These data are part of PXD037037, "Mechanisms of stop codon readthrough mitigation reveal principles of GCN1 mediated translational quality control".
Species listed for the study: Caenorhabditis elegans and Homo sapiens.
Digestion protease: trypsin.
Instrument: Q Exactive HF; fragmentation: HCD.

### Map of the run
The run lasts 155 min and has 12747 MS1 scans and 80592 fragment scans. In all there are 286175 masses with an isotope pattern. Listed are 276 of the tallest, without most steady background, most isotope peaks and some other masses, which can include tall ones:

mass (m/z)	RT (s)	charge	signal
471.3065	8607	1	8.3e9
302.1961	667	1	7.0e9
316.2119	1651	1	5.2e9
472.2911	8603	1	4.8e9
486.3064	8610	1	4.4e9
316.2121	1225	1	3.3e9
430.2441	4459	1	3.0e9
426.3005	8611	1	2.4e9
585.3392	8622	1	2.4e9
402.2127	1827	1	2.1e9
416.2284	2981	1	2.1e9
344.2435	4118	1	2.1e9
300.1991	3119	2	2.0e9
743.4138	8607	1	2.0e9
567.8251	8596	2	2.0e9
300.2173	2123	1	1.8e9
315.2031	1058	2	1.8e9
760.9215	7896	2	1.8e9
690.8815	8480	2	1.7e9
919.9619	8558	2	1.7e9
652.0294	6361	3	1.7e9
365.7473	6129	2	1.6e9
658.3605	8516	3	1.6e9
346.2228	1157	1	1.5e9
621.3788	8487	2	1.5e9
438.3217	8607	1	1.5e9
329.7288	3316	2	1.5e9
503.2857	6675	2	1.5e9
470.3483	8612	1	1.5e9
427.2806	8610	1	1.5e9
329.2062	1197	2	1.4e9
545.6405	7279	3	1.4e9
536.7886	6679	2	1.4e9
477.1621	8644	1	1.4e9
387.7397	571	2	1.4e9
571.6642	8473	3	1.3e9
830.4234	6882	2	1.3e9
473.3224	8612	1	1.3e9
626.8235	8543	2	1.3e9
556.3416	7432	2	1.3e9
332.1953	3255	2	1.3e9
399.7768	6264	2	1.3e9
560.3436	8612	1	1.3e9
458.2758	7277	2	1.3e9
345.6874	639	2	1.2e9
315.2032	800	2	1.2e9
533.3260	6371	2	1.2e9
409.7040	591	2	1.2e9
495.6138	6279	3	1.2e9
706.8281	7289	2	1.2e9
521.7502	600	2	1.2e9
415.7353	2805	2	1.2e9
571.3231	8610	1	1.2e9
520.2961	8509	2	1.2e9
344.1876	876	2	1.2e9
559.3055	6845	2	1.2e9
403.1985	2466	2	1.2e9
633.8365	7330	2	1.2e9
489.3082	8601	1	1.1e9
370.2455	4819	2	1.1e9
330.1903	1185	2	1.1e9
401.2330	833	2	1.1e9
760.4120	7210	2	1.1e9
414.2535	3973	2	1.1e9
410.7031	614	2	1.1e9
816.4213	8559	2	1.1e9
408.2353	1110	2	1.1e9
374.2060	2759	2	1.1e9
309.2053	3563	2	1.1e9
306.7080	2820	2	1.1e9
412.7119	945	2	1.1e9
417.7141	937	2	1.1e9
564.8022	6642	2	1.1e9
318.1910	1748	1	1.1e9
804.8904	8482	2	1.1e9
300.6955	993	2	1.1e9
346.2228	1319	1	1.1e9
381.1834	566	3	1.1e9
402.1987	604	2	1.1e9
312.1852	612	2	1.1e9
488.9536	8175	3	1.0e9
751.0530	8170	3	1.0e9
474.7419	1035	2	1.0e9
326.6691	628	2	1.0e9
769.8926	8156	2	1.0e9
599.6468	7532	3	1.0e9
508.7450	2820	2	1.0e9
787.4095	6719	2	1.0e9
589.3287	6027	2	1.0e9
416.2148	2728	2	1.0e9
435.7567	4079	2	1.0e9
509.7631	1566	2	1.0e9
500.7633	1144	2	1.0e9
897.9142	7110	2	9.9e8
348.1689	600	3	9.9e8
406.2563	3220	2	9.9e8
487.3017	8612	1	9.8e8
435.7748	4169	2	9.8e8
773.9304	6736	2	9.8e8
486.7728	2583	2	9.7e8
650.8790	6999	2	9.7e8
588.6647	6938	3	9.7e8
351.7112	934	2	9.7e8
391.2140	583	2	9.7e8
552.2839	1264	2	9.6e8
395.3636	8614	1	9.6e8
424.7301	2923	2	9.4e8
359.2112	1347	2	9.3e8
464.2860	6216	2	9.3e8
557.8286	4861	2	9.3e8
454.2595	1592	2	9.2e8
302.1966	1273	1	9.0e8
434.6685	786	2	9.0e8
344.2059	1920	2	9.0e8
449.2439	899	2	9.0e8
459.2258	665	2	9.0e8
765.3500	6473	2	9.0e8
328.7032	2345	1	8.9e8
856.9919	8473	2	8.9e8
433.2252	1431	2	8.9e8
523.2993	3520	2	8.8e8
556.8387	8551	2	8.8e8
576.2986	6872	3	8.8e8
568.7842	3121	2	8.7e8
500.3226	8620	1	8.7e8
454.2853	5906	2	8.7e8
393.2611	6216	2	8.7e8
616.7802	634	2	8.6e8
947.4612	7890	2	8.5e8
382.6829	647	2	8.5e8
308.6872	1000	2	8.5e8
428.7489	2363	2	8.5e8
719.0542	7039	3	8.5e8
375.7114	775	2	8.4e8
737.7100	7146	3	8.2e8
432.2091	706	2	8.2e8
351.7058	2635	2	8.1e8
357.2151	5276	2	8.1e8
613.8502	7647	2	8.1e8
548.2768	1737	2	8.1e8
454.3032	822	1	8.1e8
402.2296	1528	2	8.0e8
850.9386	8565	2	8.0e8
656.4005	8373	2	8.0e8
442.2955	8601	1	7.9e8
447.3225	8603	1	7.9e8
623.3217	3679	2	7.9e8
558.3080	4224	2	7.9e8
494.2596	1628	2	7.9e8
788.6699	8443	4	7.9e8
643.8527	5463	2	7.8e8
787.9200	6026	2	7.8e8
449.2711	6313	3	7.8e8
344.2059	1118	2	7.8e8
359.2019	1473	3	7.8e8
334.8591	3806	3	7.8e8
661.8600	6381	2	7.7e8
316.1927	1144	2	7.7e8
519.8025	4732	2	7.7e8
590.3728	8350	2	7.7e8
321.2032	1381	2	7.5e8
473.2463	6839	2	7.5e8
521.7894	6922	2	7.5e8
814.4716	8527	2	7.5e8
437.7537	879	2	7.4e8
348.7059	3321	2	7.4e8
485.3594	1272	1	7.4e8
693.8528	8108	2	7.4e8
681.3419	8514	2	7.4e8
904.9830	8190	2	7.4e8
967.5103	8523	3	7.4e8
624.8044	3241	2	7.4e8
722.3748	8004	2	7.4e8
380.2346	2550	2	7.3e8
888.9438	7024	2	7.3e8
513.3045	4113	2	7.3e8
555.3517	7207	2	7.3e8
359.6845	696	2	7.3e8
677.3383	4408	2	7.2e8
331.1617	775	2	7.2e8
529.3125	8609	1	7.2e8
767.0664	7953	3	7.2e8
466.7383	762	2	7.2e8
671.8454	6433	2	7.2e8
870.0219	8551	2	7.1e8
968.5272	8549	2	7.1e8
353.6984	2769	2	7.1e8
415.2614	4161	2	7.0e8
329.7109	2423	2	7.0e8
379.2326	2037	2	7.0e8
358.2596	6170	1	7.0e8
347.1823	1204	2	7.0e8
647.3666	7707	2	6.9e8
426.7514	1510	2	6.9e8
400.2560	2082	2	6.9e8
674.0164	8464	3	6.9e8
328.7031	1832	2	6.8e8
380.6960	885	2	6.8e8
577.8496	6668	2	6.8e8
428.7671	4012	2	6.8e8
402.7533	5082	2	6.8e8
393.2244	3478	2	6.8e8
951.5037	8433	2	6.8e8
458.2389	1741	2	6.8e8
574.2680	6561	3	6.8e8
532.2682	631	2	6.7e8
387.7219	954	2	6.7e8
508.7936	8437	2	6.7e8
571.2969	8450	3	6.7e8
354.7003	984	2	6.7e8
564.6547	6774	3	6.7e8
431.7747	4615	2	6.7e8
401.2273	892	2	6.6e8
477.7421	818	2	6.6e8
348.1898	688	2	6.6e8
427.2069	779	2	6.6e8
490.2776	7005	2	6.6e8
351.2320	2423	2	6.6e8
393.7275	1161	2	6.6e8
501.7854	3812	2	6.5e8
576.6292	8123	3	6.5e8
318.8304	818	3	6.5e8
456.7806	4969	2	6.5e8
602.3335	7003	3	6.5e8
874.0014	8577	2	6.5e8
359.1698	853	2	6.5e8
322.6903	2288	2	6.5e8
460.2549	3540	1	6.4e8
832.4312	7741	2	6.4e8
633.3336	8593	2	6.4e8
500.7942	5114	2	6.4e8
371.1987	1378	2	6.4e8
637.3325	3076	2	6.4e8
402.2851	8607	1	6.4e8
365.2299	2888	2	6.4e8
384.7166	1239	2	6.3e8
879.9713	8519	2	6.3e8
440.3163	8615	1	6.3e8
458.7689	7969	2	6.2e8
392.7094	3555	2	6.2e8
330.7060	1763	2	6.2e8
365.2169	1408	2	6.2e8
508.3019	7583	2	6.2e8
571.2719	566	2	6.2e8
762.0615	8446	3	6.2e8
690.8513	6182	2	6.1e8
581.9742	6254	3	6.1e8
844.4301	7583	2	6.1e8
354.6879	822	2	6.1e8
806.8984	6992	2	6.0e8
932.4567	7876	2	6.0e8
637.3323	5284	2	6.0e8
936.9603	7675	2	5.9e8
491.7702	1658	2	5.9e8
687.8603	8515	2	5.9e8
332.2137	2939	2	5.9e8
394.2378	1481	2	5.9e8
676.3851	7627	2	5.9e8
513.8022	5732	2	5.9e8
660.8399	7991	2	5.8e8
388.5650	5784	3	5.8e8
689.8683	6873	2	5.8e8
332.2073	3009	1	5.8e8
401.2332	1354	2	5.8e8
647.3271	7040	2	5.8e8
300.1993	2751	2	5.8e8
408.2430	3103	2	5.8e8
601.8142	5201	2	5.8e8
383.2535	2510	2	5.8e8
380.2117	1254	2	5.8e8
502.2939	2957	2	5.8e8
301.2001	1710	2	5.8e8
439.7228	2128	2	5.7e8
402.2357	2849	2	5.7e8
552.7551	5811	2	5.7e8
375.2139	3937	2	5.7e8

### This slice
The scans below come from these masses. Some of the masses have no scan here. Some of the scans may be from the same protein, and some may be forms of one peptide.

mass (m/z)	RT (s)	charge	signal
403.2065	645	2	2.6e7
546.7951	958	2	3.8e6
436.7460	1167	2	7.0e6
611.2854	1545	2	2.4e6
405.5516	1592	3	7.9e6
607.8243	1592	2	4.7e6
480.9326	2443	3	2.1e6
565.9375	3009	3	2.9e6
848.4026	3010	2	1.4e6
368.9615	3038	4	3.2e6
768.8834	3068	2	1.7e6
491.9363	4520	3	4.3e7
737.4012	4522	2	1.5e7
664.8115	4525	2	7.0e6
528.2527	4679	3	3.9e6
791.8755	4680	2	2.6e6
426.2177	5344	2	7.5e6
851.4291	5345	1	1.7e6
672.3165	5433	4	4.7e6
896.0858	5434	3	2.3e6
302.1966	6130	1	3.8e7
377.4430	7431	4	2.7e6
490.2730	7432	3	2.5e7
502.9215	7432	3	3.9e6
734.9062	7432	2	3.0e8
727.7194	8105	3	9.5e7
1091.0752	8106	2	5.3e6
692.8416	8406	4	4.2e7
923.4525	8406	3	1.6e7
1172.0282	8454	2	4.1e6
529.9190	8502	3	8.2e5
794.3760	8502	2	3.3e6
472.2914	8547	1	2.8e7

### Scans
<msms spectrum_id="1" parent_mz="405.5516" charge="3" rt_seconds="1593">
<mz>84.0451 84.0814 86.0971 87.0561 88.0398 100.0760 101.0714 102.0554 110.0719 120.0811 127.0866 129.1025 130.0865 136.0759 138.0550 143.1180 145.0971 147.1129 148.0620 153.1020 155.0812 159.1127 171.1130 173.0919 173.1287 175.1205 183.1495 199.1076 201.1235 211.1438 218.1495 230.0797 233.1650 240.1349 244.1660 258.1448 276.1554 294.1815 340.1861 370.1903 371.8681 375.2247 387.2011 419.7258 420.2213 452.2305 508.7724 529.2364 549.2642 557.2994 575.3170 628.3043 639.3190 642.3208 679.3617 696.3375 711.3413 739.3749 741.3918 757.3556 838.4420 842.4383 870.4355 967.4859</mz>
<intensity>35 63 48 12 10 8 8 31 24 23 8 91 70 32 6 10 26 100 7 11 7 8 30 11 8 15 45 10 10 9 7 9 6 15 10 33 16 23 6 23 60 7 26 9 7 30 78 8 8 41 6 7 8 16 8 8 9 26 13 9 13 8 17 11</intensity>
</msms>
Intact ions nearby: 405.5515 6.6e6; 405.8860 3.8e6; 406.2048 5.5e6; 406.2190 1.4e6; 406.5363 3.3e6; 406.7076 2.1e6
Ion assignments: 147.11 (y1) | 276.16 (y2) | 375.22 (y3) | 452.23 (y7++) | 508.77 (y8++) | 557.30 (y9++) | 371.87 (y9+++) | 199.11 (b2) | 129.10 (y1-H2O) | 130.09 (y1-NH3) | 258.14 (y2-H2O) | 294.18 (b3-H2O) | 171.11 (a2) | 529.24 (internal-NREE) | 739.37 (internal-PLNREE) | 84.05 (imm E-H2O) | 84.08 (imm K-NH3) | 86.10 (imm L/I) | 87.06 (imm N) | 102.06 (imm E)
What it could be:
  TPLNREEVEK (99%)
Source protein: Mitochondrial import inner membrane translocase subunit tim-16 (F45G2.8, O62250)

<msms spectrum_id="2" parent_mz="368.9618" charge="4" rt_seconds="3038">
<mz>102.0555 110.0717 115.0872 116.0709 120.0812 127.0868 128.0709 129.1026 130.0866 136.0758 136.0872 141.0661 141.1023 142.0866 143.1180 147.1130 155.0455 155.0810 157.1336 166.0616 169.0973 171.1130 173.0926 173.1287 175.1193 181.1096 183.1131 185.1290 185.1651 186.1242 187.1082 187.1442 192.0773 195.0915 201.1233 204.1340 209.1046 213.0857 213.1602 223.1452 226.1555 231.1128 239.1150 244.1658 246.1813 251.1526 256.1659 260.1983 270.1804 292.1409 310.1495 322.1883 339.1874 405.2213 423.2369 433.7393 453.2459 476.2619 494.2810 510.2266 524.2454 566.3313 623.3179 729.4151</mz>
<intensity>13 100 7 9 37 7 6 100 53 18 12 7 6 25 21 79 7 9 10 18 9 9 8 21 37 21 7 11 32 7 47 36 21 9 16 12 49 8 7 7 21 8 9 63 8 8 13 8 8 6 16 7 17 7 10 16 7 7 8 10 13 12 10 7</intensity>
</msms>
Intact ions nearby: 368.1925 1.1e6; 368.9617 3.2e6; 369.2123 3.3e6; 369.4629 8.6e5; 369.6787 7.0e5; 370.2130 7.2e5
Ion assignments: 147.11 (y1) | 244.17 (y2) | 729.42 (y6) | 433.74 (y7++) | 209.10 (b2) | 310.15 (b3) | 423.24 (b4) | 494.28 (b5) | 129.10 (y1-H2O) | 130.09 (y1-NH3) | 226.16 (y2-H2O) | 292.14 (b3-H2O) | 405.22 (b4-H2O) | 476.26 (b5-H2O) | 181.11 (a2) | 322.19 (internal-ALH) | 102.06 (imm E) | 110.07 (imm H)
What it could be:
  AHTLALHGEK[+58.0055]LPK (70%)
Source protein: Cytochrome b-c1 complex subunit 7 (CELE_T02H6.11, Q9N5E4), if the peptide is right

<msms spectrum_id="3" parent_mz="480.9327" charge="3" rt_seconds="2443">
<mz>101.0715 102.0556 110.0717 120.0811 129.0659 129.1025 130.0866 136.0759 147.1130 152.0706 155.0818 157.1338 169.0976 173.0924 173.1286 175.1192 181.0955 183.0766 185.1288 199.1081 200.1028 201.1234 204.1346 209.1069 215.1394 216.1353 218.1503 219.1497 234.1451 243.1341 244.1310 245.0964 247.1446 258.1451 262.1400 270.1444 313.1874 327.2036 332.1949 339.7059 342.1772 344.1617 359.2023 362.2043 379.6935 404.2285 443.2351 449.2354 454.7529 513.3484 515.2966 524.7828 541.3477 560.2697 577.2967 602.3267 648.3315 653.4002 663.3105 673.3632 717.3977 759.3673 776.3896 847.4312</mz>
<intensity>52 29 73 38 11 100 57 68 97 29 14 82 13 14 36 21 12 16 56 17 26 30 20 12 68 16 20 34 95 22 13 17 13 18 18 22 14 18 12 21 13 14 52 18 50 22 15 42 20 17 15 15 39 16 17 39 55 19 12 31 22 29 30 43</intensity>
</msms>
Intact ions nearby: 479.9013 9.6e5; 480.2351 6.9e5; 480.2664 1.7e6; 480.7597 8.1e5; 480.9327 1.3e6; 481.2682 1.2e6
Ion assignments: 147.11 (y1) | 262.14 (y2) | 541.35 (b5) | 339.71 (b6++) | 404.23 (b7++) | 454.75 (b8++) | 129.10 (y1-H2O) | 130.09 (y1-NH3) | 244.13 (y2-H2O) | 258.15 (y5-H2O++) | 577.30 (y11-H2O++) | 524.78 (b10-H2O++) | 513.35 (a5) | 102.06 (imm E) | 110.07 (imm H)
What it could be:
  RLTGLHETASIDK (99%)
Source protein: Glutamine synthetase (gln-3, Q9U307)

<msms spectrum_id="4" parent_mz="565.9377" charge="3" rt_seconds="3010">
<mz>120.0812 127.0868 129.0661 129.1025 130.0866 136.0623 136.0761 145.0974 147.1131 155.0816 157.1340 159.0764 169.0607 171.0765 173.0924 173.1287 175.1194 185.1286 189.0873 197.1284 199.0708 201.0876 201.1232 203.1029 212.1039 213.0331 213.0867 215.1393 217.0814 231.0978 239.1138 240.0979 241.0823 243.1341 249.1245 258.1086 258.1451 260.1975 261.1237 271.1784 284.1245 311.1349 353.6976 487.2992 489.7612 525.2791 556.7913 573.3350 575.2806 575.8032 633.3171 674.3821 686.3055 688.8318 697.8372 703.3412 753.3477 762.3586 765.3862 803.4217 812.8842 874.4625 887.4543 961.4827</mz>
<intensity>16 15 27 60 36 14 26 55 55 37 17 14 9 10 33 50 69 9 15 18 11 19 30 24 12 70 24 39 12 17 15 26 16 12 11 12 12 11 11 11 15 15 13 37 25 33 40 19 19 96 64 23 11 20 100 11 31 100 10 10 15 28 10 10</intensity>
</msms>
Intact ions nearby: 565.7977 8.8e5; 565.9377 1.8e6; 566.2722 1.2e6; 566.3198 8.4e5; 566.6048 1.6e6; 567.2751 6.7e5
Ion assignments: 175.12 (y1) | 487.30 (y4) | 765.39 (y6) | 489.76 (y8++) | 525.28 (y9++) | 575.80 (y10++) | 633.32 (y11++) | 697.84 (y12++) | 762.36 (y13++) | 812.88 (y14++) | 173.09 (b2) | 271.18 (y2-NH3) | 961.48 (y8-NH3) | 688.83 (y12-H2O++) | 753.35 (y13-H2O++) | 155.08 (b2-H2O) | 284.12 (b3-H2O) | 145.10 (a2) | 129.07 (internal-AG) | 157.13 (internal-AL-CO) | 185.13 (internal-AL) | 189.09 (internal-DT-CO) | 199.07 (internal-DT-H2O) | 203.10 (internal-TE-CO) | 213.09 (internal-TE-H2O) | 217.08 (internal-DT) | 231.10 (internal-TE) | 136.08 (imm Y)
What it could be:
  ATEEDTAGRYDQALR (99%)
Source protein: vesicle-fusing ATPase (vps-4, Q9BL83)

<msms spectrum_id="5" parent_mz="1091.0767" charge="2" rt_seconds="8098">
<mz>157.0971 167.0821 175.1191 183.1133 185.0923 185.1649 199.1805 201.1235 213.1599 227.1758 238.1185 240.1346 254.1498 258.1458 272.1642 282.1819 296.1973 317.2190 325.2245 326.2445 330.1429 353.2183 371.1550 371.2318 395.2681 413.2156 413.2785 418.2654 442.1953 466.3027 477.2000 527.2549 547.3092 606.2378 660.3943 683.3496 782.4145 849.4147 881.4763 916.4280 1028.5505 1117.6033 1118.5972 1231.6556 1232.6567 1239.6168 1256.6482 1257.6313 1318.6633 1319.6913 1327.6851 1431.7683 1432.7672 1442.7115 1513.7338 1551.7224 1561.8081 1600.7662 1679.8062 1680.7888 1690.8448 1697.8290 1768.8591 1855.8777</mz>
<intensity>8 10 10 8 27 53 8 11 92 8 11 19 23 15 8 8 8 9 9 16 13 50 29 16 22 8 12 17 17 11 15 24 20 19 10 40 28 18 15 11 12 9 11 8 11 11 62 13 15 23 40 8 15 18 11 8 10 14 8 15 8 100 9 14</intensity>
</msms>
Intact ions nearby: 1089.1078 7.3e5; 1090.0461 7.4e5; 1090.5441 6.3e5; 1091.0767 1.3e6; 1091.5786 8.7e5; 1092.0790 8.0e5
Ion assignments: 413.22 (y3) | 527.25 (y4) | 683.35 (y6) | 782.41 (y7) | 881.48 (y8) | 1028.55 (y9) | 1256.65 (y11) | 1327.69 (y12) | 1442.71 (y13) | 1513.73 (y14) | 1600.77 (y15) | 1697.83 (y16) | 849.41 (y16++) | 1768.86 (y17) | 1855.88 (y18) | 213.16 (b2) | 326.24 (b3) | 413.28 (b4) | 258.15 (y2-H2O) | 1239.62 (y11-NH3) | 1679.81 (y16-H2O) | 1680.79 (y16-NH3) | 395.27 (b4-H2O) | 466.30 (b5-H2O) | 185.16 (a2) | 157.10 (internal-VG) | 167.08 (internal-PS-H2O) | 183.11 (internal-IS-H2O) | 185.09 (internal-PS) | 199.18 (internal-II-CO) | 201.12 (internal-IS) | 227.18 (internal-II) | 371.16 (internal-PSAD) | 442.20 (internal-PSADA)
What it could be:
  VIISAPSADAPMFVVGVNHEK (99%)
Source protein: Glyceraldehyde-3-phosphate dehydrogenase 2 (gpd-2, P17329) (or a close relative)

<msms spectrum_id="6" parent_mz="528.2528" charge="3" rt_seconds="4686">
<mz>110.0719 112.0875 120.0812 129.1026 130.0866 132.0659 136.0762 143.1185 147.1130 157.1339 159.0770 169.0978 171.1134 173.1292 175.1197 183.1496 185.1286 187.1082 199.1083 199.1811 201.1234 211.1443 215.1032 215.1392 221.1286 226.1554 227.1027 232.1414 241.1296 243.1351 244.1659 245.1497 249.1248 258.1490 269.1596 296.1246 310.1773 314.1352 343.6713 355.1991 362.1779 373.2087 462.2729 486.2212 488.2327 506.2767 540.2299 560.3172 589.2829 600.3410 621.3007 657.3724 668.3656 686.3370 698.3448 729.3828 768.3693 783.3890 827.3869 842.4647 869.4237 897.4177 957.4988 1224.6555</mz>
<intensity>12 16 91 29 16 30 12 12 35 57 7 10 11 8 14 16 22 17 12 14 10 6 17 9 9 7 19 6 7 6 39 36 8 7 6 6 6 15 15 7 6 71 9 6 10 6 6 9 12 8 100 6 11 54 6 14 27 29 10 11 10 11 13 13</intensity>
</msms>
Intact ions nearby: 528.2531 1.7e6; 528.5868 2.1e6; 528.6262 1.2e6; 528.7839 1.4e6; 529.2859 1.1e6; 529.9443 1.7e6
Ion assignments: 147.11 (y1) | 373.21 (y3) | 187.11 (y3++) | 488.23 (y4) | 589.28 (y5) | 686.34 (y6) | 343.67 (y6++) | 506.28 (b4) | 621.30 (b5) | 768.37 (b6) | 897.42 (b7) | 129.10 (y1-H2O) | 130.09 (y1-NH3) | 258.15 (y2-H2O) | 355.20 (y3-H2O) | 241.13 (b2-NH3) | 171.11 (internal-PT-CO) | 199.11 (internal-PT) | 221.13 (internal-TF-CO) | 227.10 (internal-EP) | 249.12 (internal-TF) | 296.12 (internal-PTD-H2O) | 314.14 (internal-PTD) | 540.23 (internal-PTDPE) | 112.09 (imm R-NH3) | 120.08 (imm F)
What it could be:
  TRTFDFEPTDPEK (99%)
Source protein: Glutamine synthetase (gln-3, Q9U307)

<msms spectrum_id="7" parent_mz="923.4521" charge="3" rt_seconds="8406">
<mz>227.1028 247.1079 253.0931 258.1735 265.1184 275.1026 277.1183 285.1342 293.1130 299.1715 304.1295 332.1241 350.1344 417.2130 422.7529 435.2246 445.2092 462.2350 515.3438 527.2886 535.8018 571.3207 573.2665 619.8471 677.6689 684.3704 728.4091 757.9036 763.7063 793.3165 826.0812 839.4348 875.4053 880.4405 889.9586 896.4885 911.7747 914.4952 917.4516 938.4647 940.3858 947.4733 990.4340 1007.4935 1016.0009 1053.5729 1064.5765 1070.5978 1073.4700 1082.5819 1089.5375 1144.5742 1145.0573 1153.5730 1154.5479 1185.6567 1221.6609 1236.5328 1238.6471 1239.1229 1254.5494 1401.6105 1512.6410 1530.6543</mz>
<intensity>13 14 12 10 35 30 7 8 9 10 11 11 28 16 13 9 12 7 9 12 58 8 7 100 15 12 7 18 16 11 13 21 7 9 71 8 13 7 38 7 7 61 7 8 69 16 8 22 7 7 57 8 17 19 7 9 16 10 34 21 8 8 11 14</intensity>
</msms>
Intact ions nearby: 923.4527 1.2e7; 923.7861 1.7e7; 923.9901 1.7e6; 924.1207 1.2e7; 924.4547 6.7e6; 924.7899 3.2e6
Ion assignments: 515.34 (y4) | 258.17 (y4++) | 422.75 (y7++) | 1070.60 (y9) | 535.80 (y9++) | 571.32 (y10++) | 619.85 (y11++) | 684.37 (y12++) | 757.90 (y13++) | 839.43 (y14++) | 889.96 (y15++) | 947.47 (y16++) | 1016.00 (y17++) | 1089.54 (y18++) | 1153.57 (y19++) | 826.08 (y21+++) | 880.44 (y22+++) | 293.11 (b2) | 350.13 (b3) | 875.41 (b7) | 990.43 (b8) | 1254.55 (b10) | 1401.61 (b11) | 1530.65 (b12) | 728.41 (y6-NH3) | 1053.57 (y9-NH3) | 527.29 (y9-NH3++) | 1221.66 (y11-NH3) | 938.46 (y16-H2O++) | 1007.49 (y17-NH3++) | 1145.06 (y19-NH3++) | 275.10 (b2-H2O) | 332.12 (b3-H2O) | 445.21 (b4-H2O) | 573.27 (b5-H2O) | 1073.47 (b9-H2O) | 1236.53 (b10-H2O) | 1512.64 (b12-H2O) | 265.12 (a2) | 917.45 (parent-H2O+++) | 227.10 (internal-EP) | 253.09 (internal-HD) | 277.12 (internal-FE) | 285.13 (internal-FH) | 299.17 (internal-GLQ) | 462.24 (internal-YGLQ)
What it could be:
  EYGLQFHDTYFEPAPEVTEALRR (99%)
Source protein: Cytochrome b-c1 complex subunit 7 (CELE_T02H6.11, Q9N5E4)

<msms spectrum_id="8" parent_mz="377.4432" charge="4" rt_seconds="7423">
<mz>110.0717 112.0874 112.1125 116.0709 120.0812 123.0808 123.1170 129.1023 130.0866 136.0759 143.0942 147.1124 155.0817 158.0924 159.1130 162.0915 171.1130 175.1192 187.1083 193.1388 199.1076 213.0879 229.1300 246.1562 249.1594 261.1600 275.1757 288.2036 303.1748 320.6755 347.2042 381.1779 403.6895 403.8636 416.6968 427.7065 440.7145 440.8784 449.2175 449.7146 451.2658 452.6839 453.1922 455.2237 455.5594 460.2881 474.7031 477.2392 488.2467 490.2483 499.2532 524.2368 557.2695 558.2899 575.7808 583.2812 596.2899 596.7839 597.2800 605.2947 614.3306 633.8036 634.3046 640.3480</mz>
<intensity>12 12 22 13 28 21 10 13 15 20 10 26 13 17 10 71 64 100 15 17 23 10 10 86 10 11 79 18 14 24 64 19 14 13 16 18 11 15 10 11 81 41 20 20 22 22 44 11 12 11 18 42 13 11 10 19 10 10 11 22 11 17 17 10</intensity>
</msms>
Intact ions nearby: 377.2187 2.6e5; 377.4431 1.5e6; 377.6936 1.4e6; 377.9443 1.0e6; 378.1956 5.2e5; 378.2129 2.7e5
Ion assignments: 175.12 (y1) | 246.16 (y2) | 347.20 (y3) | 460.29 (y4) | 449.71 (y8++) | 499.25 (y9++) | 605.29 (y11++) | 158.09 (y1-NH3) | 229.13 (y2-NH3) | 440.71 (y8-H2O++) | 490.25 (y9-H2O++) | 596.29 (y11-H2O++) | 596.78 (y11-NH3++) | 112.09 (imm R-NH3) | 597.28 (y11-NH3++ isotope)
What it could be:
  VPTPDVSVVDLTAR and a calcium ion in place of two protons (+37.947 Da), position not fixed by the fragments (90%)
Source protein: Glyceraldehyde-3-phosphate dehydrogenase 2 (gpd-2, P17329) (or a close relative)

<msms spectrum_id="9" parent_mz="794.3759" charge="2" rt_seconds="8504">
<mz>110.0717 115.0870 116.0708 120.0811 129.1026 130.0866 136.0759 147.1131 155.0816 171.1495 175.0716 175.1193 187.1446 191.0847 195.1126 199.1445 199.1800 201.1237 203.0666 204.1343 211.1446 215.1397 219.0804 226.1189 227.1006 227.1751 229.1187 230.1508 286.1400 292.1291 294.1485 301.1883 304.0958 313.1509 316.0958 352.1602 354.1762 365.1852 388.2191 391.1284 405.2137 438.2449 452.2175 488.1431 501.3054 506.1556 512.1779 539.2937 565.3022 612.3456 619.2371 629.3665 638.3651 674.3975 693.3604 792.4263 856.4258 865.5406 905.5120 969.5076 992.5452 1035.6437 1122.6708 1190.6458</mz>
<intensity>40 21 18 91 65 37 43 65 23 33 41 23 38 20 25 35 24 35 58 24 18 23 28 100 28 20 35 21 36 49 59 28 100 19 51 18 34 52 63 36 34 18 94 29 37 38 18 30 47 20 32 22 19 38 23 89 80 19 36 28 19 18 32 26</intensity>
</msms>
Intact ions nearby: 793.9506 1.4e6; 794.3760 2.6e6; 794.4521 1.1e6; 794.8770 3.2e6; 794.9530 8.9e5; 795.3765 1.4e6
Ion assignments: 147.11 (y1) | 294.15 (y2) | 365.19 (y3) | 452.22 (y4) | 565.30 (y5) | 693.36 (y6) | 856.43 (y7) | 969.51 (y8) | 203.07 (b2) | 391.13 (b4) | 506.16 (b5) | 619.24 (b6) | 129.10 (y1-H2O) | 130.09 (y1-NH3) | 230.15 (y2-CH4SO) | 301.19 (y3-CH4SO) | 388.22 (y4-CH4SO) | 501.31 (y5-CH4SO) | 629.37 (y6-CH4SO) | 792.43 (y7-CH4SO) | 905.51 (y8-CH4SO) | 1190.65 (y11-CH4SO) | 316.10 (b3-H2O) | 488.14 (b5-H2O) | 175.07 (a2) | 286.14 (internal-GDL) | 304.10 (internal-MGD) | 405.21 (internal-IYQ) | 136.08 (imm Y)
What it could be:
  DSMGDLIYQLSAM[+15.9949]K (99%)
Source protein: V-type proton ATPase catalytic subunit A (vha-13, Q9XW92)

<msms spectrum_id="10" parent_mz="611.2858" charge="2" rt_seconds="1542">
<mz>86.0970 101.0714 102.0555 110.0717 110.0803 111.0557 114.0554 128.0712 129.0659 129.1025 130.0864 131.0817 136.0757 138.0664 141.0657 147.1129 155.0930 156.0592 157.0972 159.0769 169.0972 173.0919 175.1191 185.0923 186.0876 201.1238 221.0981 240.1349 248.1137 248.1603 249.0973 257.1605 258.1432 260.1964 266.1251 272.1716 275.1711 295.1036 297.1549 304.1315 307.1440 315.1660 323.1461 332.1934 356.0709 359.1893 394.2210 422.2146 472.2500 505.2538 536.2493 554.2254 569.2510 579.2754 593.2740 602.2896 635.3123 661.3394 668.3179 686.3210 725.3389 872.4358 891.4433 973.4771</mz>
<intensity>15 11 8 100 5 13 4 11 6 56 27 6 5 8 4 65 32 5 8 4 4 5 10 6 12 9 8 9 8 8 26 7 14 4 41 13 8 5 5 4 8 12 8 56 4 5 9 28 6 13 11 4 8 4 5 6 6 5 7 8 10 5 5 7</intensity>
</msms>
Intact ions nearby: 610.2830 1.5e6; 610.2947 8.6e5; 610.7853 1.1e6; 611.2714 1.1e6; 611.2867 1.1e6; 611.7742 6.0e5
Ion assignments: 147.11 (y1) | 307.14 (y2) | 872.44 (y7) | 973.48 (y8) | 129.10 (y1-H2O) | 130.09 (y1-NH3) | 668.32 (y5-H2O) | 185.09 (b2-CH4SO) | 221.10 (a2) | 86.10 (imm L/I) | 102.06 (imm E) | 110.07 (imm H)
What it could be:
  M[+15.9949]TTSVEHLC[+57.0215]K (99%)
Source protein: Casein kinase I isoform alpha (kin-19, P42168)

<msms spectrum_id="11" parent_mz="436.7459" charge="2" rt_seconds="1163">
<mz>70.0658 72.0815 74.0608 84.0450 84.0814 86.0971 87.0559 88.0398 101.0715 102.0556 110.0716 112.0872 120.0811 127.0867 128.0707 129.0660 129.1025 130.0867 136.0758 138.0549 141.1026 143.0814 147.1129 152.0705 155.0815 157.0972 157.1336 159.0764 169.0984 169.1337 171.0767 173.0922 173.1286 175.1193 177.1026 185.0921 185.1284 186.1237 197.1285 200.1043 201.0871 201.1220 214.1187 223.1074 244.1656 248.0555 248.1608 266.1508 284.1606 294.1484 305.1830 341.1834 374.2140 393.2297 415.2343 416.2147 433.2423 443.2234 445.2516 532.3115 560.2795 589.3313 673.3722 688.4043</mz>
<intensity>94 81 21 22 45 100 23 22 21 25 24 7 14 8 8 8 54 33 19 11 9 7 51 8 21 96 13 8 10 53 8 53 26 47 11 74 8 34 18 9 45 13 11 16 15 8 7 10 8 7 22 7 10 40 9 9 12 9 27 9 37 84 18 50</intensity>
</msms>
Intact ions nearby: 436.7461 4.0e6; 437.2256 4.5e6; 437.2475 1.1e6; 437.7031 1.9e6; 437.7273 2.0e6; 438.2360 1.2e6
Ion assignments: 147.11 (y1) | 248.16 (y2) | 305.18 (y3) | 433.24 (y4) | 532.31 (y5) | 589.33 (y6) | 688.40 (y7) | 393.23 (y8++) | 185.09 (b2) | 284.16 (b3) | 341.18 (b4) | 129.10 (y1-H2O) | 130.09 (y1-NH3) | 415.23 (y4-H2O) | 416.21 (y4-NH3) | 266.15 (b3-H2O) | 157.10 (a2) | 159.08 (internal-GT) | 169.13 (internal-PV-CO) | 197.13 (internal-PV) | 70.07 (imm P) | 72.08 (imm V) | 74.06 (imm T) | 84.05 (imm Q-NH3) | 84.08 (imm K-NH3) | 101.07 (imm Q)
What it could be:
  SPVGVQGTK (99%)
Source protein: Delta(3,5)-Delta(2,4)-dienoyl-CoA isomerase, mitochondrial (CELE_F58A6.1, Q20959)

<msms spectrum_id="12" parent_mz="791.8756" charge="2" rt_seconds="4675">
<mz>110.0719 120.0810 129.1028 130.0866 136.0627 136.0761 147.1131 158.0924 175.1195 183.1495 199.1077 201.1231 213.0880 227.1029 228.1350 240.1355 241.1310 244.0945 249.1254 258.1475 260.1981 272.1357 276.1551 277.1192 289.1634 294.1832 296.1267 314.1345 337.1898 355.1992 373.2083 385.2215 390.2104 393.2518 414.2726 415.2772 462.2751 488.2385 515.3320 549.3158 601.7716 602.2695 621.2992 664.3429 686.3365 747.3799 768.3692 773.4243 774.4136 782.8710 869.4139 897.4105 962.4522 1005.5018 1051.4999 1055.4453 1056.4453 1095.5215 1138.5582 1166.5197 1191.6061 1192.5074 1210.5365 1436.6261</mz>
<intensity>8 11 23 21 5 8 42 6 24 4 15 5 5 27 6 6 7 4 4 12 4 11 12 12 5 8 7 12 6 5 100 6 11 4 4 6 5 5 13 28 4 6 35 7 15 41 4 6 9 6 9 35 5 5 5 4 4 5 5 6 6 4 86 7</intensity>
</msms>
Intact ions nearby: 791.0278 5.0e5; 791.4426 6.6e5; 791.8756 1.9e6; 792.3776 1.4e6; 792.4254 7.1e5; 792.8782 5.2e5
The same neutral mass as scan 6, at another charge and at about the same time. Recurring here: scan 6's b5, b6, b7, y1, y3, y4 and y6.
Ion assignments: 147.11 (y1) | 276.16 (y2) | 373.21 (y3) | 488.24 (y4) | 686.34 (y6) | 962.45 (y8) | 621.30 (b5) | 768.37 (b6) | 897.41 (b7) | 1095.52 (b9) | 1210.54 (b10) | 1436.63 (b12) | 129.10 (y1-H2O) | 130.09 (y1-NH3) | 258.15 (y2-H2O) | 355.20 (y3-H2O) | 241.13 (b2-NH3) | 869.41 (a7) | 782.87 (parent-H2O++) | 199.11 (internal-PT) | 213.09 (internal-DP) | 227.10 (internal-EP) | 249.13 (internal-TF) | 277.12 (internal-FE) | 296.13 (internal-PTD-H2O) | 314.13 (internal-PTD) | 120.08 (imm F)
What it could be:
  TRTFDFEPTDPEK (99%)
Source protein: Glutamine synthetase (gln-3, Q9U307)

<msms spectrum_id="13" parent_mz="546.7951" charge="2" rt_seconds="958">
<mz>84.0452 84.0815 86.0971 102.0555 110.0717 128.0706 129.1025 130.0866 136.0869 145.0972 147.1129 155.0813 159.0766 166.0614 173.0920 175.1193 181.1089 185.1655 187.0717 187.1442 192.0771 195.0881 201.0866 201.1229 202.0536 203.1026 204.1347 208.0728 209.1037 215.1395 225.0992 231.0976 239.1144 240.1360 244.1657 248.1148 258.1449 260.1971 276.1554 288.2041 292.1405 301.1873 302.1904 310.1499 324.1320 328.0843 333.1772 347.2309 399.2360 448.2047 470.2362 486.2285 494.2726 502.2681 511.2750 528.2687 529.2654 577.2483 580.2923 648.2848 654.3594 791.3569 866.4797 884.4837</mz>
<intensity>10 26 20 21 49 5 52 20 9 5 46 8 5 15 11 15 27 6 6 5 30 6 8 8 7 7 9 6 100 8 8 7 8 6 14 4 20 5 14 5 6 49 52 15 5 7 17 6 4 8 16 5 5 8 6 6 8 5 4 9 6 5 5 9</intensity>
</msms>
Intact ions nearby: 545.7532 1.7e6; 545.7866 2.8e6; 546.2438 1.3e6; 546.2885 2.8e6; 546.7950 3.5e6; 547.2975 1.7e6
Ion assignments: 147.11 (y1) | 276.16 (y2) | 333.18 (y3) | 486.23 (y4) | 884.48 (y8) | 511.28 (y9++) | 209.10 (b2) | 310.15 (b3) | 494.27 (b5) | 129.10 (y1-H2O) | 130.09 (y1-NH3) | 258.14 (y2-H2O) | 866.48 (y8-H2O) | 502.27 (y9-H2O++) | 292.14 (b3-H2O) | 181.11 (a2) | 159.08 (internal-GE-CO) | 187.07 (internal-GE) | 187.14 (internal-TL-CO) | 215.14 (internal-TL) | 239.11 (internal-HT) | 84.05 (imm E-H2O) | 84.08 (imm K-NH3) | 86.10 (imm L/I) | 102.06 (imm E) | 110.07 (imm H)
What it could be:
  AHTLALH[+15.9949]GEK (55%)
Source protein: Cytochrome b-c1 complex subunit 7 (CELE_T02H6.11, Q9N5E4), if the peptide is right

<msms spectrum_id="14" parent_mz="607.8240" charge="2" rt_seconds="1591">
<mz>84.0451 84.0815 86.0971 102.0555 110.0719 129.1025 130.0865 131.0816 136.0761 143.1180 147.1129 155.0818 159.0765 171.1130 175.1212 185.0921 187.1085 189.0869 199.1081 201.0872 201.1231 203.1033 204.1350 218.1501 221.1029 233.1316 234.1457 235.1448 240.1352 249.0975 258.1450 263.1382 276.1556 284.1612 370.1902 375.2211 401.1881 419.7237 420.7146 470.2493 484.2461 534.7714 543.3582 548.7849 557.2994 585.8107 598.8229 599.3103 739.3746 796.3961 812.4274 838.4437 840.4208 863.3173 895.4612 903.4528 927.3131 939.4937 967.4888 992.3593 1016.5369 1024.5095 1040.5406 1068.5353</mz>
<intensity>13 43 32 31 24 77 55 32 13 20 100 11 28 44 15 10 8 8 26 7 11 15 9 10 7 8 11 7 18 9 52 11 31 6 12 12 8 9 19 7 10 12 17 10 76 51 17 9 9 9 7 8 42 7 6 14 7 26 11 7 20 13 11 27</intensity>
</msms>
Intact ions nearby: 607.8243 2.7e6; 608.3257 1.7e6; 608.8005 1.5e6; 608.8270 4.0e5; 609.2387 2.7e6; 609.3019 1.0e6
Same neutral mass as scan 1, at another charge and at about the same time. Shared peaks include that scan's b2, y1, y2, y3 and y9++.
Ion assignments: 147.11 (y1) | 276.16 (y2) | 375.22 (y3) | 903.45 (y7) | 1016.54 (y8) | 557.30 (y9++) | 199.11 (b2) | 840.42 (b7) | 420.71 (b7++) | 939.49 (b8) | 470.25 (b8++) | 1068.54 (b9) | 534.77 (b9++) | 129.10 (y1-H2O) | 130.09 (y1-NH3) | 258.15 (y2-H2O) | 548.78 (y9-NH3++) | 171.11 (a2) | 812.43 (a7) | 1040.54 (a9) | 598.82 (parent-H2O++) | 599.31 (parent-NH3++) | 739.37 (internal-PLNREE) | 84.05 (imm E-H2O) | 84.08 (imm K-NH3) | 86.10 (imm L/I) | 102.06 (imm E)
What it could be:
  TPLNREEVEK (99%)
Source protein: Mitochondrial import inner membrane translocase subunit tim-16 (F45G2.8, O62250)

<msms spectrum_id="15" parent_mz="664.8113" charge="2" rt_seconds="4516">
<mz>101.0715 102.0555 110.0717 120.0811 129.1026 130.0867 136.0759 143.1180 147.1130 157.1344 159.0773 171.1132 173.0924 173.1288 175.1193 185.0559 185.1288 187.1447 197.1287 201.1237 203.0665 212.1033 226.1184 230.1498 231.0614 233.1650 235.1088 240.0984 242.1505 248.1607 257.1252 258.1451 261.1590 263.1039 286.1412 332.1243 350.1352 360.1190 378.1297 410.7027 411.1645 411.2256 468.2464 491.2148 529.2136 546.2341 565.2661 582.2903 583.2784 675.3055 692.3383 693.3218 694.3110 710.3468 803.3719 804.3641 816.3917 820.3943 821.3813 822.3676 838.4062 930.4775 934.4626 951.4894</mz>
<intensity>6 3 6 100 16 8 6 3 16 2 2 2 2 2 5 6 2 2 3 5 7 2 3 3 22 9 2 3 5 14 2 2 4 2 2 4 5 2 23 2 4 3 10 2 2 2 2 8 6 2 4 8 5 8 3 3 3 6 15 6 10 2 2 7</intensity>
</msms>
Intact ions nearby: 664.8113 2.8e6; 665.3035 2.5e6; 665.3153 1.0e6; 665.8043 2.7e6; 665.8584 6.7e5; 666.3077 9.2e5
Ion assignments: 147.11 (y1) | 248.16 (y2) | 411.23 (y3) | 468.25 (y4) | 582.29 (y5) | 710.35 (y6) | 838.41 (y7) | 951.49 (y8) | 231.06 (b2) | 378.13 (b3) | 491.21 (b4) | 129.10 (y1-H2O) | 130.09 (y1-NH3) | 230.15 (y2-H2O) | 565.27 (y5-NH3) | 692.34 (y6-H2O) | 693.32 (y6-NH3) | 820.39 (y7-H2O) | 821.38 (y7-NH3) | 410.70 (y7-H2O++) | 934.46 (y8-NH3) | 360.12 (b3-H2O) | 203.07 (a2) | 350.14 (a3) | 233.17 (internal-FL-CO) | 235.11 (internal-DF-CO) | 242.15 (internal-LQ) | 257.13 (internal-QQ) | 261.16 (internal-FL) | 263.10 (internal-DF) | 101.07 (imm Q) | 120.08 (imm F) | 136.08 (imm Y)
What it could be:
  DDFLQQNGYTK (99%)
Source protein: V-type proton ATPase catalytic subunit A (vha-13, Q9XW92)

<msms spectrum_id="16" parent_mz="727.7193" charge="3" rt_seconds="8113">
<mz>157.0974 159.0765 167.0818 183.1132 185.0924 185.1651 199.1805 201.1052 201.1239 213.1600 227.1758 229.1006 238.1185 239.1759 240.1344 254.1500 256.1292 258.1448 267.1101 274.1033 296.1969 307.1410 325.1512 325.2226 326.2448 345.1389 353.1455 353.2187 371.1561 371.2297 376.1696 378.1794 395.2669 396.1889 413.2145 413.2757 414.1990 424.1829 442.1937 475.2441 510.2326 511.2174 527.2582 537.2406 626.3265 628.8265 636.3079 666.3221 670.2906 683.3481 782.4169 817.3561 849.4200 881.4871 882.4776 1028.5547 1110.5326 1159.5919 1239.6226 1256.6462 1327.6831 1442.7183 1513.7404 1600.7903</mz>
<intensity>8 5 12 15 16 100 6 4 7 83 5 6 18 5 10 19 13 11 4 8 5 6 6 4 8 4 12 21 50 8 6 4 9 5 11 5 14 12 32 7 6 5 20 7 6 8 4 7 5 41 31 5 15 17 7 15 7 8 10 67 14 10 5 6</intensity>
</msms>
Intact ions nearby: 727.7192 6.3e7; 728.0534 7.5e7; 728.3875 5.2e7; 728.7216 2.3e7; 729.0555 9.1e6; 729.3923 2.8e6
The same neutral mass as scan 5, in a different charge state and at about the same time. Shared peaks include scan 5's y8, y9, y11, y12, y13, y14, y15 and y16++.
Ion assignments: 413.21 (y3) | 527.26 (y4) | 626.33 (y5) | 683.35 (y6) | 782.42 (y7) | 881.49 (y8) | 1028.55 (y9) | 1159.59 (y10) | 1256.65 (y11) | 628.83 (y11++) | 1327.68 (y12) | 1442.72 (y13) | 1513.74 (y14) | 1600.79 (y15) | 849.42 (y16++) | 213.16 (b2) | 326.24 (b3) | 413.28 (b4) | 258.14 (y2-H2O) | 396.19 (y3-NH3) | 510.23 (y4-NH3) | 666.32 (y6-NH3) | 1239.62 (y11-NH3) | 395.27 (b4-H2O) | 185.17 (a2) | 157.10 (internal-VG) | 159.08 (internal-SA) | 167.08 (internal-PS-H2O) | 183.11 (internal-IS-H2O) | 185.09 (internal-PS) | 199.18 (internal-II-CO) | 201.11 (internal-PM-CO) | 201.12 (internal-IS) | 227.18 (internal-II) | 229.10 (internal-PM) | 238.12 (internal-SAP-H2O) | 256.13 (internal-SAP) | 267.11 (internal-HE) | 274.10 (internal-SAD) | 345.14 (internal-SADA) | 371.16 (internal-PSAD) | 376.17 (internal-PMF) | 442.19 (internal-PSADA)
What it could be:
  VIISAPSADAPMFVVGVNHEK (99%)
Source protein: Glyceraldehyde-3-phosphate dehydrogenase 2 (gpd-2, P17329) (or a close relative)

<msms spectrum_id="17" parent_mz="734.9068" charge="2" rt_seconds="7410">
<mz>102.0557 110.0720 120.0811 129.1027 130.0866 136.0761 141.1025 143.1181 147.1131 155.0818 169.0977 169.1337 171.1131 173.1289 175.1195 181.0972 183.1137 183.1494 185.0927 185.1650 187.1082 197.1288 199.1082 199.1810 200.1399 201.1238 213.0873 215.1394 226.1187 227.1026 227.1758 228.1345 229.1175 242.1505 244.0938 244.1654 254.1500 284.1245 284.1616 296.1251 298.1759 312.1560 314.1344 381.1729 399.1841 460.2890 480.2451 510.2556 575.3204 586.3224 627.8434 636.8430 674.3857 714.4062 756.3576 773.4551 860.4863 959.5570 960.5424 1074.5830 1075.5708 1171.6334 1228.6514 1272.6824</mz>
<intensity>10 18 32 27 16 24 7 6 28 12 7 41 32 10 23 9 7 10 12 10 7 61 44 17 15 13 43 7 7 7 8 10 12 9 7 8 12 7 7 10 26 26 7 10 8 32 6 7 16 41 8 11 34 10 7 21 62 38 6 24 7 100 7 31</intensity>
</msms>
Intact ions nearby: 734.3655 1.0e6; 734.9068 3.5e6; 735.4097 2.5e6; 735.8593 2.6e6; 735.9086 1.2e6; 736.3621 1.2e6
Against scan 8, this peptide measures about 37.94 Da lighter. The peaks in common include that scan's y1 and y4. Shifted by that mass, divided by the ion's charge: that scan's y11++ to 586.32.
Ion assignments: 175.12 (y1) | 460.29 (y4) | 575.32 (y5) | 674.39 (y6) | 773.46 (y7) | 860.49 (y8) | 959.56 (y9) | 1074.58 (y10) | 1171.63 (y11) | 586.32 (y11++) | 1272.68 (y12) | 636.84 (y12++) | 197.13 (b2) | 298.18 (b3) | 510.26 (b5) | 627.84 (y12-H2O++) | 169.13 (a2) | 169.10 (internal-VS-H2O) | 171.11 (internal-PT-CO) | 181.10 (internal-PT-H2O) | 185.09 (internal-PD-CO) | 187.11 (internal-VS) | 199.11 (internal-PT) | 201.12 (internal-DL-CO) | 213.09 (internal-PD) | 215.14 (internal-LT) | 229.12 (internal-DL) | 296.13 (internal-TPD-H2O) | 312.16 (internal-PDV) | 314.13 (internal-TPD)
What it could be:
  VPTPDVSVVDLTAR (99%)
Source protein: Glyceraldehyde-3-phosphate dehydrogenase 2 (gpd-2, P17329) (or a close relative)

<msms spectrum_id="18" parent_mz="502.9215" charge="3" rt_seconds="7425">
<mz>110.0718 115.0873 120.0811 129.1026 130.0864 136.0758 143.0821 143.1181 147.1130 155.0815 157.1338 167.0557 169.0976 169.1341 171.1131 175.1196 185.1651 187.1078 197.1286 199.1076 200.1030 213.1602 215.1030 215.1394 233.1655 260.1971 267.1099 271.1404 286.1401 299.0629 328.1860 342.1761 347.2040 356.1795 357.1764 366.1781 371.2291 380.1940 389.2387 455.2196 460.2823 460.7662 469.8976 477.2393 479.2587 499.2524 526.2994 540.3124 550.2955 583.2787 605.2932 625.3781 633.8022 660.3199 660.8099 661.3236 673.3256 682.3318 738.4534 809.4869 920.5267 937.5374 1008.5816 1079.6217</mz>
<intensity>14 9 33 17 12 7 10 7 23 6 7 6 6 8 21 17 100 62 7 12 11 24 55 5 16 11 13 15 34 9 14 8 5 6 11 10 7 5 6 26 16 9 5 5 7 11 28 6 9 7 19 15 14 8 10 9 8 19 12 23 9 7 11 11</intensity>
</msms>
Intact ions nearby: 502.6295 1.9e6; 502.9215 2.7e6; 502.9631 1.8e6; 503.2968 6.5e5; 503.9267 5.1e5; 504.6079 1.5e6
Ion assignments: 175.12 (y1) | 347.20 (y3) | 605.29 (y11++) | 469.90 (y13+++) | 197.13 (b2) | 169.13 (a2)
What it could be:
  VPTPDVSVVDLTAR, carrying a calcium ion in place of two protons (+37.947 Da) at an undetermined site (40%)
Source protein: Glyceraldehyde-3-phosphate dehydrogenase 2 (gpd-2, P17329) (or a close relative), if the peptide is right

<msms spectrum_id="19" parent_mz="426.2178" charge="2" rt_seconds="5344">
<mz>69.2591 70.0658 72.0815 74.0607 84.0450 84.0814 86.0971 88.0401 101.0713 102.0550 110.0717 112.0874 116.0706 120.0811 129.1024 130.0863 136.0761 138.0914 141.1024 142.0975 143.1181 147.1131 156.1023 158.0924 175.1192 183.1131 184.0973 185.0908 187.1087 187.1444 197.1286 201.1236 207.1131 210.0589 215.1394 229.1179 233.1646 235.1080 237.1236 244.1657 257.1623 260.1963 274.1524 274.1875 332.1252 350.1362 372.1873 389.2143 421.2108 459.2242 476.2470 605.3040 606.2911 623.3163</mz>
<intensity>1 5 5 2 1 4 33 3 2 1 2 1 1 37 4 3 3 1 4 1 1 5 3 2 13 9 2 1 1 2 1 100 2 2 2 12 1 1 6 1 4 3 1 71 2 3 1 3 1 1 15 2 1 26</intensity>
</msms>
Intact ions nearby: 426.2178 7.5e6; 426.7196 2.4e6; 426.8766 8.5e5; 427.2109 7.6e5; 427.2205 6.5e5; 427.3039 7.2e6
Ion assignments: 175.12 (y1) | 274.19 (y2) | 389.21 (y3) | 476.25 (y4) | 623.32 (y5) | 229.12 (b2) | 158.09 (y1-NH3) | 257.16 (y2-NH3) | 372.19 (y3-NH3) | 459.22 (y4-NH3) | 605.30 (y5-H2O) | 606.29 (y5-NH3) | 88.04 (a1) | 201.12 (a2) | 207.11 (internal-FS-CO) | 235.11 (internal-FS) | 332.13 (internal-FSD-H2O) | 350.14 (internal-FSD) | 72.08 (imm V) | 86.10 (imm L/I) | 112.09 (imm R-NH3) | 120.08 (imm F)
What it could be:
  DLFSDVR (95%)
Source protein: Glutaredoxin domain-containing protein (glrx-21, Q9N4P2)

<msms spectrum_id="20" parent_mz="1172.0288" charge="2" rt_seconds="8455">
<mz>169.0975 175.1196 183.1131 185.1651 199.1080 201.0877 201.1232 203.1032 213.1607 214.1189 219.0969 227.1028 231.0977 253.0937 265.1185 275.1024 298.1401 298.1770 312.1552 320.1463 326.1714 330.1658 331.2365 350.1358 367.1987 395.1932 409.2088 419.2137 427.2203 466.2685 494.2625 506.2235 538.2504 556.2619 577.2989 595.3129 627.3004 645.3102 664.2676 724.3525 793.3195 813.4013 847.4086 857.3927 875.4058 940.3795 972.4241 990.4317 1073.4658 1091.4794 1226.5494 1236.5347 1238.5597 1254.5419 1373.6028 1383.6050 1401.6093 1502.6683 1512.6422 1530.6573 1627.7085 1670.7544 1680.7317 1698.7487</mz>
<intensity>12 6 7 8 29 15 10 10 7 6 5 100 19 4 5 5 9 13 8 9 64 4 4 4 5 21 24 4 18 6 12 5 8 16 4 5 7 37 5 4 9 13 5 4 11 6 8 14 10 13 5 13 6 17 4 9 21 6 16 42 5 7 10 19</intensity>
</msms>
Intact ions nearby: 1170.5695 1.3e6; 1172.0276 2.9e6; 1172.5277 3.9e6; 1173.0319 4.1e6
Against scan 7, this peptide measures about 425.29 Da lighter. The peaks in common include that scan's b3, b7, b8, b10, b11 and b12. Shifted by that mass: scan 7's y9 to 645.31 (y6 here).
Ion assignments: 219.10 (y2) | 320.15 (y3) | 419.21 (y4) | 645.31 (y6) | 813.40 (y8) | 350.14 (b3) | 875.41 (b7) | 990.43 (b8) | 1091.48 (b9) | 1254.54 (b10) | 1401.61 (b11) | 1530.66 (b12) | 1627.71 (b13) | 1698.75 (b14) | 201.09 (y2-H2O) | 627.30 (y6-H2O) | 275.10 (b2-H2O) | 857.39 (b7-H2O) | 972.42 (b8-H2O) | 1073.47 (b9-H2O) | 1236.53 (b10-H2O) | 1383.61 (b11-H2O) | 1512.64 (b12-H2O) | 1680.73 (b14-H2O) | 265.12 (a2) | 847.41 (a7) | 1226.55 (a10) | 1502.67 (a12) | 1670.75 (a14) | 298.14 (internal-EPA) | 312.16 (internal-EVT-H2O) | 326.17 (internal-PEV) | 330.17 (internal-EVT) | 395.19 (internal-EPAP) | 427.22 (internal-PEVT) | 494.26 (internal-PAPEV) | 556.26 (internal-PEVTE) | 595.31 (internal-PAPEVT)
What it could be:
  EYGLQFHDTYFEPAPEVTEA (99%)
Source protein: Cytochrome b-c1 complex subunit 7 (CELE_T02H6.11, Q9N5E4)

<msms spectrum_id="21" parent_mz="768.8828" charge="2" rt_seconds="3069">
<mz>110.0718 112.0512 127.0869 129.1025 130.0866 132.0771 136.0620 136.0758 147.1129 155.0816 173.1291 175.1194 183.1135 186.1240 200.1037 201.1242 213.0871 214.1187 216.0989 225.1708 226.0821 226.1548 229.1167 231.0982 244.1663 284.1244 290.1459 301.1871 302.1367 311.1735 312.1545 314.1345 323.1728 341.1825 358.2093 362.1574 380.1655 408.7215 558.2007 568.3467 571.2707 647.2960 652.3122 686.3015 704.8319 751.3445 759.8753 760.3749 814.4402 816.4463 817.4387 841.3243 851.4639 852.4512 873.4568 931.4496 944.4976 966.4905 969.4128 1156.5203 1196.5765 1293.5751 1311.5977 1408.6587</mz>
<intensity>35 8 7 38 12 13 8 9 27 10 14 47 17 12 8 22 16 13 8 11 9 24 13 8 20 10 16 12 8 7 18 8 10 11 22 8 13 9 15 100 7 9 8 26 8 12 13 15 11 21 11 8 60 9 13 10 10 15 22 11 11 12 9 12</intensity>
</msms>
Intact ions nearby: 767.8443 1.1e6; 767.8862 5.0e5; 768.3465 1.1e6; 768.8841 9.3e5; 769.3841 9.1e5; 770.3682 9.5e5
Ion assignments: 147.11 (y1) | 244.17 (y2) | 301.19 (y3) | 358.21 (y4) | 568.35 (y6) | 851.46 (y9) | 966.49 (y10) | 1196.58 (y12) | 1311.60 (y13) | 1408.66 (y14) | 704.83 (y14++) | 226.15 (b2) | 341.18 (b3) | 571.27 (b5) | 686.30 (b6) | 969.41 (b9) | 647.30 (b13++) | 129.10 (y1-H2O) | 130.09 (y1-NH3) | 323.17 (b3-H2O) | 759.88 (parent-H2O++) | 760.37 (parent-NH3++) | 127.09 (internal-GP-CO) | 155.08 (internal-GP) | 213.09 (internal-PD) | 231.10 (internal-TE) | 284.12 (internal-DPA) | 314.13 (internal-PDT) | 558.20 (internal-PDTED)
What it could be:
  KPDTEDPADPLGGPK (99%)
Source protein: Titin-like (CELE_F35A5.1, Q20007)

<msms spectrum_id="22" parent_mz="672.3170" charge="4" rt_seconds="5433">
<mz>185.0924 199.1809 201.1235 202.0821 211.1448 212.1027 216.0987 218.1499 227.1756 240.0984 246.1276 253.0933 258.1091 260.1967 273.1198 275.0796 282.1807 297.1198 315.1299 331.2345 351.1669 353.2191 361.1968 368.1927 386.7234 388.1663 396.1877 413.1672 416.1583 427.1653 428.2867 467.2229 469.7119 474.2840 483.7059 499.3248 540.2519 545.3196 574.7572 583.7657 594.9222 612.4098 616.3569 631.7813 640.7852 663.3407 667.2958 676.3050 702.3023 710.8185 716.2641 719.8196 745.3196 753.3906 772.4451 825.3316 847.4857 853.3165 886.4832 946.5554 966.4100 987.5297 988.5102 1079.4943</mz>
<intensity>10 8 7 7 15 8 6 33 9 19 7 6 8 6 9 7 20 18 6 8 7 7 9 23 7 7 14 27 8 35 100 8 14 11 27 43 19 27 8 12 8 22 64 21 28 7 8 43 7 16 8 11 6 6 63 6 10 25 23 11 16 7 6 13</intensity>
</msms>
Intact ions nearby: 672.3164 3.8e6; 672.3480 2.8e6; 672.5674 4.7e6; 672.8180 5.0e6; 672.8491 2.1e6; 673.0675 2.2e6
Ion assignments: 218.15 (y2) | 331.23 (y3) | 428.29 (y4) | 499.32 (y5) | 612.41 (y6) | 772.45 (y7) | 386.72 (y7++) | 886.48 (y8) | 987.53 (y9) | 416.16 (b3) | 716.26 (b6) | 853.32 (b7) | 427.17 (b7++) | 966.41 (b8) | 483.71 (b8++) | 1079.49 (b9) | 540.25 (b9++) | 583.77 (b10++) | 640.79 (b11++) | 676.31 (b12++) | 719.82 (b13++) | 201.12 (y2-NH3) | 574.76 (b10-H2O++) | 631.78 (b11-H2O++) | 667.30 (b12-H2O++) | 710.82 (b13-H2O++) | 388.17 (a3) | 825.33 (a7) | 199.18 (internal-II-CO) | 202.08 (internal-SN) | 211.14 (internal-PL) | 216.10 (internal-TN) | 227.18 (internal-II) | 253.09 (internal-DH) | 273.12 (internal-SNA) | 275.08 (internal-NC[+57.0215]) | 282.18 (internal-LAP) | 353.22 (internal-APLA)
What it could be:
  YDHANDHIISNASC[+57.0215]TTNC[+57.0215]LAPLAK (99%)
Source protein: Glyceraldehyde-3-phosphate dehydrogenase 2 (gpd-2, P17329) (or a close relative)

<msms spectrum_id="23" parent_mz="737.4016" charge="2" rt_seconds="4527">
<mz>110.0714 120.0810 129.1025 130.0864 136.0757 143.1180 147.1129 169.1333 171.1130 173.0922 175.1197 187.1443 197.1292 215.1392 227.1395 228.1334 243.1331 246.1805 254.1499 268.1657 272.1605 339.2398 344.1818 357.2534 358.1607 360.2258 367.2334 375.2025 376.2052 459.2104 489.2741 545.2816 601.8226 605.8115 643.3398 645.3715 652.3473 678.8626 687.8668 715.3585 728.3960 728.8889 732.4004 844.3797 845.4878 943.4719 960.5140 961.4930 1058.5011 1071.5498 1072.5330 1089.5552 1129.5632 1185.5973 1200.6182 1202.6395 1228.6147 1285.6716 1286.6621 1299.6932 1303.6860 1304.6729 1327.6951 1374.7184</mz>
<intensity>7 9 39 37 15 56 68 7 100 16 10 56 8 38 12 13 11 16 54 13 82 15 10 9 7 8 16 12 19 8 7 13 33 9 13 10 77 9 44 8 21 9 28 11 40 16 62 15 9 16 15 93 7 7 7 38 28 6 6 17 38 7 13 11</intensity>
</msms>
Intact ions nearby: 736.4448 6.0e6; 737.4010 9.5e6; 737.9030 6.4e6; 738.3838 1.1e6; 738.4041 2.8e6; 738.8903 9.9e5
Ion assignments: 147.11 (y1) | 246.18 (y2) | 360.23 (y3) | 645.37 (y5) | 732.40 (y6) | 845.49 (y7) | 960.51 (y8) | 1089.56 (y9) | 545.28 (y9++) | 1202.64 (y10) | 601.82 (y10++) | 1303.69 (y11) | 652.35 (y11++) | 1374.72 (y12) | 687.87 (y12++) | 171.11 (b2) | 272.16 (b3) | 1228.61 (b11) | 1327.70 (b12) | 129.10 (y1-H2O) | 130.09 (y1-NH3) | 1071.55 (y9-H2O) | 1072.53 (y9-NH3) | 1285.67 (y11-H2O) | 1286.66 (y11-NH3) | 643.34 (y11-H2O++) | 678.86 (y12-H2O++) | 254.15 (b3-H2O) | 367.23 (b4-H2O) | 605.81 (b11-H2O++) | 143.12 (a2) | 1200.62 (a11) | 1299.69 (a12) | 728.40 (parent-H2O++) | 728.89 (parent-NH3++) | 173.09 (internal-AT) | 187.14 (internal-TL-CO) | 197.13 (internal-TL-H2O) | 215.14 (internal-TL) | 243.13 (internal-LE) | 344.18 (internal-TLE) | 358.16 (internal-LED) | 459.21 (internal-TLED)
What it could be:
  VATLEDLSRENVK (99%)
Source protein: NADH dehydrogenase [ubiquinone] 1 alpha subcomplex subunit 2 (ndua-2, Q9XWG2)

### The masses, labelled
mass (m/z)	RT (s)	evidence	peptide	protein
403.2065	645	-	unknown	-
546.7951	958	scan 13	AHTLALH[+15.9949]GEK (uncertain)	Cytochrome b-c1 complex subunit 7 (Q9N5E4), if the peptide is right
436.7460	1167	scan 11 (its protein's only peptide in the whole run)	SPVGVQGTK	Delta(3,5)-Delta(2,4)-dienoyl-CoA isomerase, mitochondrial (Q20959) (rests on one peptide)
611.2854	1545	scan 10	M[+15.9949]TTSVEHLC[+57.0215]K	kin-19
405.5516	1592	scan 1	TPLNREEVEK	F45G2.8
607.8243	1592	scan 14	TPLNREEVEK	F45G2.8
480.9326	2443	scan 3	RLTGLHETASIDK	gln-3
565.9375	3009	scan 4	ATEEDTAGRYDQALR	vps-4
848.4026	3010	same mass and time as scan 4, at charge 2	ATEEDTAGRYDQALR	vps-4
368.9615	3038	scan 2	AHTLALHGEK[+58.0055]LPK (uncertain)	Cytochrome b-c1 complex subunit 7 (Q9N5E4), if the peptide is right
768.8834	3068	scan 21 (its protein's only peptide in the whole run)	KPDTEDPADPLGGPK	Titin-like (Q20007) (rests on one peptide)
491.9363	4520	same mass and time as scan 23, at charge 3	VATLEDLSRENVK	ndua-2
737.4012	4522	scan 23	VATLEDLSRENVK	ndua-2
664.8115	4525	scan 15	DDFLQQNGYTK	vha-13
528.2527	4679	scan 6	TRTFDFEPTDPEK	gln-3
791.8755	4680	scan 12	TRTFDFEPTDPEK	gln-3
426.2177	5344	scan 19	DLFSDVR	glrx-21
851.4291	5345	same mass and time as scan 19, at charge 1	DLFSDVR	glrx-21
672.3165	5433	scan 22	YDHANDHIISNASC[+57.0215]TTNC[+57.0215]LAPLAK	gpd-2 (or a close relative)
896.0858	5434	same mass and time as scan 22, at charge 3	YDHANDHIISNASC[+57.0215]TTNC[+57.0215]LAPLAK	gpd-2 (or a close relative)
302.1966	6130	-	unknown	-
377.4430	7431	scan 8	VPTPDVSVVDLTAR, carrying a calcium ion in place of two protons (+37.947 Da) at an undetermined site	gpd-2 (or a close relative)
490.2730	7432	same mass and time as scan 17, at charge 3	VPTPDVSVVDLTAR	gpd-2 (or a close relative)
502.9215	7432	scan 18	VPTPDVSVVDLTAR with a calcium ion in place of two protons (+37.947 Da) (unlocalised) (only a guess)	gpd-2 (or a close relative), if the peptide is right
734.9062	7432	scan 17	VPTPDVSVVDLTAR	gpd-2 (or a close relative)
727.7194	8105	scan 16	VIISAPSADAPMFVVGVNHEK	gpd-2 (or a close relative)
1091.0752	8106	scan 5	VIISAPSADAPMFVVGVNHEK	gpd-2 (or a close relative)
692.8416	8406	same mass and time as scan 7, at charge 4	EYGLQFHDTYFEPAPEVTEALRR	Cytochrome b-c1 complex subunit 7 (Q9N5E4)
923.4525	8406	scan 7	EYGLQFHDTYFEPAPEVTEALRR	Cytochrome b-c1 complex subunit 7 (Q9N5E4)
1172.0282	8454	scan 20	EYGLQFHDTYFEPAPEVTEA	Cytochrome b-c1 complex subunit 7 (Q9N5E4)
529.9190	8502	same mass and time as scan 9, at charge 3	DSMGDLIYQLSAM[+15.9949]K	vha-13
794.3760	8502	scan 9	DSMGDLIYQLSAM[+15.9949]K	vha-13
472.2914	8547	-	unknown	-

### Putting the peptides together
- Scans 3, 6 and 12: 2 peptides of Glutamine synthetase (gln-3, Q9U307). These scans cover residues 49-61 and 304-316 of its 388 residues.
- Scans 5, 8, 16, 17 and 22: 3 peptides of Glyceraldehyde-3-phosphate dehydrogenase 2 (gpd-2, P17329). These scans cover residues 124-168 and 241-254 of its 341 residues. Each could also come from a close relative. Scan 18 may belong here too.
- Scans 7 and 20: 2 peptides of Cytochrome b-c1 complex subunit 7 (CELE_T02H6.11, Q9N5E4). These scans cover residues 35-57 of its 130 residues. Scans 2 and 13 may belong here too.
- Scans 9 and 15: 2 peptides of V-type proton ATPase catalytic subunit A (vha-13, Q9XW92). These scans cover residues 506-516 and 561-574 of its 606 residues.